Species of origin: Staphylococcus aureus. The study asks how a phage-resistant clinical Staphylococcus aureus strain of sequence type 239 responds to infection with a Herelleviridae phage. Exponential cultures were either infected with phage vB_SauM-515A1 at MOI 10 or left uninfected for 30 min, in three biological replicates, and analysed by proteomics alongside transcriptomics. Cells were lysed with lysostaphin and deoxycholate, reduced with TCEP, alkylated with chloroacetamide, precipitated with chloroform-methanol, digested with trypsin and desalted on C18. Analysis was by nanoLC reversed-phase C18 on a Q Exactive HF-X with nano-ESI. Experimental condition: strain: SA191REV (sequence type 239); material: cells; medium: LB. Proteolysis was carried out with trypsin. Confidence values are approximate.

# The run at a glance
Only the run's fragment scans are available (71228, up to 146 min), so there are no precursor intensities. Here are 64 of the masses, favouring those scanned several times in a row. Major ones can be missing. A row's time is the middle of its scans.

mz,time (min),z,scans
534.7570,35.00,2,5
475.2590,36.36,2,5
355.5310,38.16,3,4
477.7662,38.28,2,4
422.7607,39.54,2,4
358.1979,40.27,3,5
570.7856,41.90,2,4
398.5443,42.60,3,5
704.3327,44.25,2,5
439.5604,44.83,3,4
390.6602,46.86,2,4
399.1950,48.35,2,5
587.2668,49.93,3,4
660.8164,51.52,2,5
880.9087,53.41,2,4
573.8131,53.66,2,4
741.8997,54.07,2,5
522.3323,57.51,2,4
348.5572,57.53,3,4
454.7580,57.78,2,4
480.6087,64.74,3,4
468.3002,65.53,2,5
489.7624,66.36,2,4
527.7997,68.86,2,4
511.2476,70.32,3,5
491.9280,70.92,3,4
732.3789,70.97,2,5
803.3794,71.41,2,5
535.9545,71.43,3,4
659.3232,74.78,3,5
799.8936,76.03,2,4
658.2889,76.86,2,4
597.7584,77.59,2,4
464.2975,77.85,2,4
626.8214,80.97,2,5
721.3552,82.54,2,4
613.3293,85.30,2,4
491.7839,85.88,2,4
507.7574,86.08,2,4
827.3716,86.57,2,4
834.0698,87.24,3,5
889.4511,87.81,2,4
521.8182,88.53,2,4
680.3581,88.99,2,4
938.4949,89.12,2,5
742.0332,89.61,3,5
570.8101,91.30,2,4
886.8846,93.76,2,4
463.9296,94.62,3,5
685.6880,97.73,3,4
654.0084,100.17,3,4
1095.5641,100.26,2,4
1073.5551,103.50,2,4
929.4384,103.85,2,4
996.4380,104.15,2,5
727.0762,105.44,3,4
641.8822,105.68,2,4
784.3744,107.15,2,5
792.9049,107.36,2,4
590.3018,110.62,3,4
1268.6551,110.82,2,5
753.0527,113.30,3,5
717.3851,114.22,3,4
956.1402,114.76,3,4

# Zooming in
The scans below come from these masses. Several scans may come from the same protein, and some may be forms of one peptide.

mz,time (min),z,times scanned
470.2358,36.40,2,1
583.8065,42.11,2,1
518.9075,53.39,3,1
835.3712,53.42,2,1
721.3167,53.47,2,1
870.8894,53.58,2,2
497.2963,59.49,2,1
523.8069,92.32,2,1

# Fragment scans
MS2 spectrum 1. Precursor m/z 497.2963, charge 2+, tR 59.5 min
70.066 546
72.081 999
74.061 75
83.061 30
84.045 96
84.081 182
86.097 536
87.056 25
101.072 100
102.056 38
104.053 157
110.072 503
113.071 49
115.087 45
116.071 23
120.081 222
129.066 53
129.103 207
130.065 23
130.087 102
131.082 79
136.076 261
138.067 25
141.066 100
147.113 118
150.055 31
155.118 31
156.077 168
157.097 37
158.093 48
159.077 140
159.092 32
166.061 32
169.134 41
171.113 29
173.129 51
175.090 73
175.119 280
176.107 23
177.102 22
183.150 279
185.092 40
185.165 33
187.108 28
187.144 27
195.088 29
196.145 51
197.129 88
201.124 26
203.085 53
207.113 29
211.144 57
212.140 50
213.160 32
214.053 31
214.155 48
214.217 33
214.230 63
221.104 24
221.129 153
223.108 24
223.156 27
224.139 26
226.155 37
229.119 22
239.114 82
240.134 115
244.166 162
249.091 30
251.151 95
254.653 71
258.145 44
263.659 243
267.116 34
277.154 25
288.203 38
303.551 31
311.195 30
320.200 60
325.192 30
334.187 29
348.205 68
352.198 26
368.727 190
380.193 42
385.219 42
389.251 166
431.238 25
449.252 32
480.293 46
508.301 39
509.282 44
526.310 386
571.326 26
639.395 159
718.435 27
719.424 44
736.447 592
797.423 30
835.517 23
Assignment: GTVPLHTLR (confidence 0.99)
Peak assignments: 175.119 = y1; 288.203 = y2; 389.251 = y3; 526.310 = y4; 263.659 = y4++; 639.395 = y5; 320.200 = y5++; 736.447 = y6; 368.727 = y6++; 835.517 = y7; 159.077 = b2; 258.145 = b3; 158.093 = y1-NH3; 508.301 = y4-H2O; 509.282 = y4-NH3; 254.653 = y4-H2O++; 311.195 = y5-H2O++; 718.435 = y6-H2O; 719.424 = y6-NH3; 141.066 = b2-H2O; 240.134 = b3-H2O; 131.082 = a2; 169.134 = int VP-CO; 173.129 = int TV-CO; 183.150 = int PL-CO; 197.129 = int VP; 201.124 = int TV; 211.144 = int PL; 221.104 = int HT-H2O; 223.156 = int LH-CO; 239.114 = int HT; 251.151 = int LH; 334.187 = int LHT-H2O; 348.205 = int PLH; 352.198 = int LHT; 449.252 = int PLHT; 70.066 = Imm-P; 72.081 = Imm-V; 74.061 = Imm-T; 86.097 = Imm-L/I; 110.072 = Imm-H

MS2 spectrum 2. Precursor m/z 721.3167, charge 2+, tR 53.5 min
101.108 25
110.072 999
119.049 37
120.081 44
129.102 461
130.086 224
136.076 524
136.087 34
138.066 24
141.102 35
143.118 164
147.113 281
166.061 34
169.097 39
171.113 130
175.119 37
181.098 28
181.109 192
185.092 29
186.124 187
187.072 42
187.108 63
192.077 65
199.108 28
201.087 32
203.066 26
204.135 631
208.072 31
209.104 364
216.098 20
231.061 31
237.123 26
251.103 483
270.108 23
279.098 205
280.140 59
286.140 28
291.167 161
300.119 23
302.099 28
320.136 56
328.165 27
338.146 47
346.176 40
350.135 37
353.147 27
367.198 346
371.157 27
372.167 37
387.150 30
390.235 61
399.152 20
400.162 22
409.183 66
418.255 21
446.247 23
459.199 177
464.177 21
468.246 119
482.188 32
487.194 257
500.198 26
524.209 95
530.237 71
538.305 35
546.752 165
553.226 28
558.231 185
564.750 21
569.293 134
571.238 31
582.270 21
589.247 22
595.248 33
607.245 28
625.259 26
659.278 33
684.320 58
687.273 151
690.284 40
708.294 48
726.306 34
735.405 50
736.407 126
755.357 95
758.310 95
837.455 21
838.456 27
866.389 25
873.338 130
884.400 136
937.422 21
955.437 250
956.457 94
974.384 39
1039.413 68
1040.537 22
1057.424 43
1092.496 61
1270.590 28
Assignment: DYAHAEADTTYGK (confidence 0.99)
Peak assignments: 147.113 = y1; 204.135 = y2; 367.198 = y3; 468.246 = y4; 569.293 = y5; 684.320 = y6; 755.357 = y7; 884.400 = y8; 955.437 = y9; 1092.496 = y10; 546.752 = y10++; 582.270 = y11++; 279.098 = b2; 350.135 = b3; 487.194 = b4; 558.231 = b5; 687.273 = b6; 758.310 = b7; 873.338 = b8; 974.384 = b9; 129.102 = y1-H2O; 130.086 = y1-NH3; 186.124 = y2-H2O; 187.108 = y2-NH3; 866.389 = y8-H2O; 937.422 = y9-H2O; 1057.424 = b10-H2O; 251.103 = a2; 459.199 = a4; 530.237 = a5; 659.278 = a6; 181.109 = int AH-CO; 187.072 = int AD; 201.087 = int AE; 209.104 = int AH; 280.140 = int AHA; 320.136 = int HAE-H2O; 338.146 = int HAE; 372.167 = int YAH; 387.150 = int AEAD; 409.183 = int AHAE; 101.108 = Imm-K; 110.072 = Imm-H; 136.076 = Imm-Y

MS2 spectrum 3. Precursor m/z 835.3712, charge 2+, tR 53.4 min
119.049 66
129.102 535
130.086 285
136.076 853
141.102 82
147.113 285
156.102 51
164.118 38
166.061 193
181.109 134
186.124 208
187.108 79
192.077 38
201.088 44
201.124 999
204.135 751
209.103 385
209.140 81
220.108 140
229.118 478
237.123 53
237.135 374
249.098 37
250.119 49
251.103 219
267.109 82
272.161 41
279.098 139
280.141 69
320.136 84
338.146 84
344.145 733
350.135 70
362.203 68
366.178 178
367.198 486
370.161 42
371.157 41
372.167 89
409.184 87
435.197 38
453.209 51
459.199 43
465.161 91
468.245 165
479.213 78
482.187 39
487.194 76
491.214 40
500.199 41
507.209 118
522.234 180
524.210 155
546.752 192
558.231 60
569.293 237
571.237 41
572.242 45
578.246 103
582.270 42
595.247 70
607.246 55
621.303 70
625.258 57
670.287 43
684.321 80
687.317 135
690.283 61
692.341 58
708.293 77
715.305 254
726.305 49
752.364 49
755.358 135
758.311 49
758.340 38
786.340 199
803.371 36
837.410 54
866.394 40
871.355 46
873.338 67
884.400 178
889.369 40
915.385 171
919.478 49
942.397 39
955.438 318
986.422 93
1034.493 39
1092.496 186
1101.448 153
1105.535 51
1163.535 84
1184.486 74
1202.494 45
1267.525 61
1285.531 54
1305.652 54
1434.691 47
Relative to scan 2, the neutral mass is about 228.11 Da heavier. Shared peaks include scan 2's y5, y6, y7, y8, y9, y10, y10++ and y11++. Shifted by that mass: scan 2's b2 to 507.209 (b4 here), b3 to 578.246 (b5 here), b4 to 715.305 (b6 here), b5 to 786.340 (b7 here), b6 to 915.385 (b8 here).
Assignment: DIDYAHAEADTTYGK (confidence 0.99)
Peak assignments: 147.113 = y1; 204.135 = y2; 367.198 = y3; 468.245 = y4; 569.293 = y5; 684.321 = y6; 755.358 = y7; 884.400 = y8; 955.438 = y9; 1092.496 = y10; 546.752 = y10++; 1163.535 = y11; 582.270 = y11++; 229.118 = b2; 344.145 = b3; 507.209 = b4; 578.246 = b5; 715.305 = b6; 786.340 = b7; 915.385 = b8; 986.422 = b9; 1101.448 = b10; 1202.494 = b11; 129.102 = y1-H2O; 130.086 = y1-NH3; 186.124 = y2-H2O; 187.108 = y2-NH3; 866.394 = y8-H2O; 1184.486 = b11-H2O; 1285.531 = b12-H2O; 201.124 = a2; 479.213 = a4; 181.109 = int AH-CO; 201.088 = int AE; 209.103 = int AH; 251.103 = int DY-CO; 279.098 = int DY; 280.141 = int AHA; 320.136 = int HAE-H2O; 338.146 = int HAE; 350.135 = int DYA; 372.167 = int YAH; 409.184 = int AHAE; 487.194 = int DYAH; 136.076 = Imm-Y

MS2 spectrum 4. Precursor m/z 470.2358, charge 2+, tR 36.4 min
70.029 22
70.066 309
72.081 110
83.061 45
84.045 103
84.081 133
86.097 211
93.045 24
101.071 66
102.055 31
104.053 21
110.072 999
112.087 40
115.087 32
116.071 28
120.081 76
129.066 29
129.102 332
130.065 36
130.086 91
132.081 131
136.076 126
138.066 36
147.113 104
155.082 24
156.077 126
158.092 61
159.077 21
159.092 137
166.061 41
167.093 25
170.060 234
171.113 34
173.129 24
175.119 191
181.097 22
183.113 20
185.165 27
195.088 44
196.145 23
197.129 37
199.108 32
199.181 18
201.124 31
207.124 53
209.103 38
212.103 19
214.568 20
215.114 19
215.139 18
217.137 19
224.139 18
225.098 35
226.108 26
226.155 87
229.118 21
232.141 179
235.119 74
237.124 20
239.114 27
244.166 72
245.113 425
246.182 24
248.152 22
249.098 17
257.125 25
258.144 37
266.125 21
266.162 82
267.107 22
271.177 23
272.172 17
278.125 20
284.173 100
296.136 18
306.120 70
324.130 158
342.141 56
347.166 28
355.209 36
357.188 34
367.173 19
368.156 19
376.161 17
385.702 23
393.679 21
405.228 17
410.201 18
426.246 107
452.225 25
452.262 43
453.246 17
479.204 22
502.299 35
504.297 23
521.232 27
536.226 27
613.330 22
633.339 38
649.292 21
Assignment: no peptide assigned

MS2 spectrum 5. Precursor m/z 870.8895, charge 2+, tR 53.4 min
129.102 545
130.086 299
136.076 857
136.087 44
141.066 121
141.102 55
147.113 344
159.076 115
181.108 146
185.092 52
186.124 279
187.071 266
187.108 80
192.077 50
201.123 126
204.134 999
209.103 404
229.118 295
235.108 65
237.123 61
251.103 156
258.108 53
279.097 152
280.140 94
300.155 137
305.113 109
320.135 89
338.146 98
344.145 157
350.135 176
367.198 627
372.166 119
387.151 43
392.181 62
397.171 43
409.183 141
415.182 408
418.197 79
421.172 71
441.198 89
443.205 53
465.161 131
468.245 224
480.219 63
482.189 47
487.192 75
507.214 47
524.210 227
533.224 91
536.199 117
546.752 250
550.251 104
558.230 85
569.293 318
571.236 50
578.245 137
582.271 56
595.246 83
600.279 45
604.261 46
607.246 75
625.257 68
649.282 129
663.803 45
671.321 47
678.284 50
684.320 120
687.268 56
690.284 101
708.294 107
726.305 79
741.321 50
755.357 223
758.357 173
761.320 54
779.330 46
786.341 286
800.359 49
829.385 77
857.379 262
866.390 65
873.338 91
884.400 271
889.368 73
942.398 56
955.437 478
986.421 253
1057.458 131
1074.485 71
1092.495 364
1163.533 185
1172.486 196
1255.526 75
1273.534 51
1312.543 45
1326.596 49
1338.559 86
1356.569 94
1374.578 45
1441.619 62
Relative to scan 3, the neutral mass is about 71.04 Da heavier. Recurring here: that scan's y6, y7, y8, y9, y10, y10++, y11 and y11++. Moved by the same mass: scan 3's b2 to 300.155 (b3 here), b3 to 415.182 (b4 here), b4 to 578.245 (b5 here), b5 to 649.282 (b6 here), b6 to 786.341 (b7 here).
Assignment: ADIDYAHAEADTTYGK (confidence 0.99)
Peak assignments: 147.113 = y1; 204.134 = y2; 367.198 = y3; 468.245 = y4; 569.293 = y5; 684.320 = y6; 755.357 = y7; 884.400 = y8; 955.437 = y9; 1092.495 = y10; 546.752 = y10++; 1163.533 = y11; 582.271 = y11++; 1326.596 = y12; 663.803 = y12++; 1441.619 = y13; 187.071 = b2; 300.155 = b3; 415.182 = b4; 578.245 = b5; 649.282 = b6; 786.341 = b7; 857.379 = b8; 986.421 = b9; 1057.458 = b10; 1172.486 = b11; 1273.534 = b12; 1374.578 = b13; 129.102 = y1-H2O; 130.086 = y1-NH3; 186.124 = y2-H2O; 187.108 = y2-NH3; 866.390 = y8-H2O; 1074.485 = y10-H2O; 397.171 = b4-H2O; 1255.526 = b12-H2O; 1356.569 = b13-H2O; 159.076 = a2; 550.251 = a5; 829.385 = a8; 181.108 = int AH-CO; 201.123 = int DI-CO; 209.103 = int AH; 229.118 = int DI; 235.108 = int YA; 251.103 = int DY-CO; 279.097 = int DY; 280.140 = int AHA; 320.135 = int HAE-H2O; 338.146 = int HAE; 344.145 = int DID; 350.135 = int DYA; 372.166 = int YAH; 387.151 = int AEAD; 392.181 = int IDY; 409.183 = int AHAE; 443.205 = int YAHA; 487.192 = int DYAH; 136.076 = Imm-Y

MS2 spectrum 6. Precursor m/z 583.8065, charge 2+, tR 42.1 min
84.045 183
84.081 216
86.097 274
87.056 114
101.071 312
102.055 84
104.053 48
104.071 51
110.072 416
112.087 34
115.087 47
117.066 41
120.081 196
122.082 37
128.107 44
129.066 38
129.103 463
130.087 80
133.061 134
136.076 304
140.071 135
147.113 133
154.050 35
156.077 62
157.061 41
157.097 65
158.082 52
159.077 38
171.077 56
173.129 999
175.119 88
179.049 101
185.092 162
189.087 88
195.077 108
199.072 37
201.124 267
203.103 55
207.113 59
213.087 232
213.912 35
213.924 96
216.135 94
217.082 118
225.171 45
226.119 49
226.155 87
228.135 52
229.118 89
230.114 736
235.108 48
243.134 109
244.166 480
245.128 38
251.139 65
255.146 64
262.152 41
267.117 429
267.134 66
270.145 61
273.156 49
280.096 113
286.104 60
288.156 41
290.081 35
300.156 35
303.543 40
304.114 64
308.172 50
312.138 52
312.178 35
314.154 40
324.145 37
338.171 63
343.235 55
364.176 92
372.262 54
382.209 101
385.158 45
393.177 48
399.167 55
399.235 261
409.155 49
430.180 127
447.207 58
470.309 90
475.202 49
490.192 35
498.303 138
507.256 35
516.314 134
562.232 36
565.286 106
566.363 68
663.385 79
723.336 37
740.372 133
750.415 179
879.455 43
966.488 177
Assignment: SLSESFGSKPK (confidence 0.99)
Peak assignments: 147.113 = y1; 244.166 = y2; 372.262 = y3; 516.314 = y5; 663.385 = y6; 750.415 = y7; 879.455 = y8; 966.488 = y9; 201.124 = b2; 288.156 = b3; 129.103 = y1-H2O; 130.087 = y1-NH3; 226.155 = y2-H2O; 498.303 = y5-H2O; 270.145 = b3-H2O; 173.129 = a2; 255.146 = int GSK-H2O; 273.156 = int GSK; 286.104 = int SES-H2O; 304.114 = int SES; 84.045 = Imm-E-H2O; 84.081 = Imm-K-NH3; 86.097 = Imm-L/I; 102.055 = Imm-E; 120.081 = Imm-F

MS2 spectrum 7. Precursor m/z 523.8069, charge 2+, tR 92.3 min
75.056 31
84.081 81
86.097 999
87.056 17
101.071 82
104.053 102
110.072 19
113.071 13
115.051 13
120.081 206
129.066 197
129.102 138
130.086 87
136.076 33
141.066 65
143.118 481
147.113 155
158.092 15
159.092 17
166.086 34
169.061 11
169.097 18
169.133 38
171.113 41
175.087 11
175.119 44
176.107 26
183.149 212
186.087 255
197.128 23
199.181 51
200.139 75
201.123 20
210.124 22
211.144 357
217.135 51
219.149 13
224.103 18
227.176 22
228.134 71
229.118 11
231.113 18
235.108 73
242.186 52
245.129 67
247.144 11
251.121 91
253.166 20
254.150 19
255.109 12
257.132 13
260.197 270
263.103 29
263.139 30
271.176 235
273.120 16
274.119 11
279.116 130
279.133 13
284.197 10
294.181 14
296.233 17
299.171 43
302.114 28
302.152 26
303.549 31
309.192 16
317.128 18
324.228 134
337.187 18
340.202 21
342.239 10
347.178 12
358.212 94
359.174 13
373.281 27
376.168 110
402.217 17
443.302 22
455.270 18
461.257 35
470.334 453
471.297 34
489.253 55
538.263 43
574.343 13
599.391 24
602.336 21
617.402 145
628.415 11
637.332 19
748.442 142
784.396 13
Assignment: AGGIMFPIIK (confidence 0.99)
Peak assignments: 147.113 = y1; 260.197 = y2; 373.281 = y3; 470.334 = y4; 617.402 = y5; 748.442 = y6; 129.066 = b2; 186.087 = b3; 299.171 = b4; 129.102 = y1-H2O; 130.086 = y1-NH3; 242.186 = y2-H2O; 101.071 = a2; 158.092 = a3; 271.176 = a4; 87.056 = int GG-CO; 115.051 = int GG; 143.118 = int GI-CO; 171.113 = int GI; 183.149 = int PI-CO; 199.181 = int II-CO; 211.144 = int PI; 217.135 = int FP-CO; 227.176 = int II; 228.134 = int GGI; 245.129 = int FP; 251.121 = int MF-CO; 279.116 = int MF; 302.152 = int GIM; 324.228 = int PII; 358.212 = int FPI; 359.174 = int GGIM; 376.168 = int MFP; 471.297 = int FPII; 489.253 = int IMFP; 84.081 = Imm-K-NH3; 86.097 = Imm-L/I; 104.053 = Imm-M; 120.081 = Imm-F

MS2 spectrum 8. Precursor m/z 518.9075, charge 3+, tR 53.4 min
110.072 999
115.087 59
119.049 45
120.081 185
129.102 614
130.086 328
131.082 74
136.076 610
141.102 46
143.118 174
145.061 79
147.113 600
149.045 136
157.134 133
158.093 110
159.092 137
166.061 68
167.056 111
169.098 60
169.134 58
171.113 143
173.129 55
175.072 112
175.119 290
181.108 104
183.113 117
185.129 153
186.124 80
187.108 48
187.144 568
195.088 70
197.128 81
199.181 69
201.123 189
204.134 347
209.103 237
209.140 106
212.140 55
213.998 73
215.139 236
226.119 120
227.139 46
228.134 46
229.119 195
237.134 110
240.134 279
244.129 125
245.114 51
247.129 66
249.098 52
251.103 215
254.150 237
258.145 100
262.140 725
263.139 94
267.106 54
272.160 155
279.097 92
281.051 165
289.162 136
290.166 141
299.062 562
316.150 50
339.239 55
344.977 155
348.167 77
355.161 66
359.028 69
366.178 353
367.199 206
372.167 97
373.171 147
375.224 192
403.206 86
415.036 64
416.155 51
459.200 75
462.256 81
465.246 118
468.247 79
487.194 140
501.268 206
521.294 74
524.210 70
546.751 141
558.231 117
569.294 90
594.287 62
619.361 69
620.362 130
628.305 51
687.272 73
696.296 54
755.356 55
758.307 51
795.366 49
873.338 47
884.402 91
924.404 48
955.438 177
Against scan 2, this peptide measures about 113.08 Da heavier. The peaks in common include scan 2's y2, y3, y4, y5, y7, y8, y9 and y10++.
Assignment: IDYAHAEADTTYGK (confidence 0.99)
Peak assignments: 147.113 = y1; 204.134 = y2; 367.199 = y3; 468.247 = y4; 569.294 = y5; 755.356 = y7; 884.402 = y8; 955.438 = y9; 546.751 = y10++; 229.119 = b2; 129.102 = y1-H2O; 130.086 = y1-NH3; 186.124 = y2-H2O; 187.108 = y2-NH3; 201.123 = a2; 372.167 = int YAH; 487.194 = int DYAH; 110.072 = Imm-H; 136.076 = Imm-Y

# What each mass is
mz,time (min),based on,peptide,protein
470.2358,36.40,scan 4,unknown,-
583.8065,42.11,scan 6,SLSESFGSKPK,2-oxoglutarate translocator (A0AA40JKD9)
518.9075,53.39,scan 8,IDYAHAEADTTYGK,rpsC
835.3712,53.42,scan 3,DIDYAHAEADTTYGK,rpsC
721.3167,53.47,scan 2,DYAHAEADTTYGK,rpsC
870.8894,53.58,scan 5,ADIDYAHAEADTTYGK,rpsC
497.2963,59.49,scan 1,GTVPLHTLR,rpsC
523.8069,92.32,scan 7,AGGIMFPIIK,2-oxoglutarate translocator (A0AA40JKD9)

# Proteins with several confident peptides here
- Scans 1, 2, 3, 5 and 8: 5 peptides of Small ribosomal subunit protein uS3 (rpsC, P66552). These scans cover residues 170-194 of its 217 residues.
- Scans 6 and 7: 2 peptides of 2-oxoglutarate translocator (QU38_15625, A0AA40JKD9). These scans cover residues 146-166 of its 472 residues.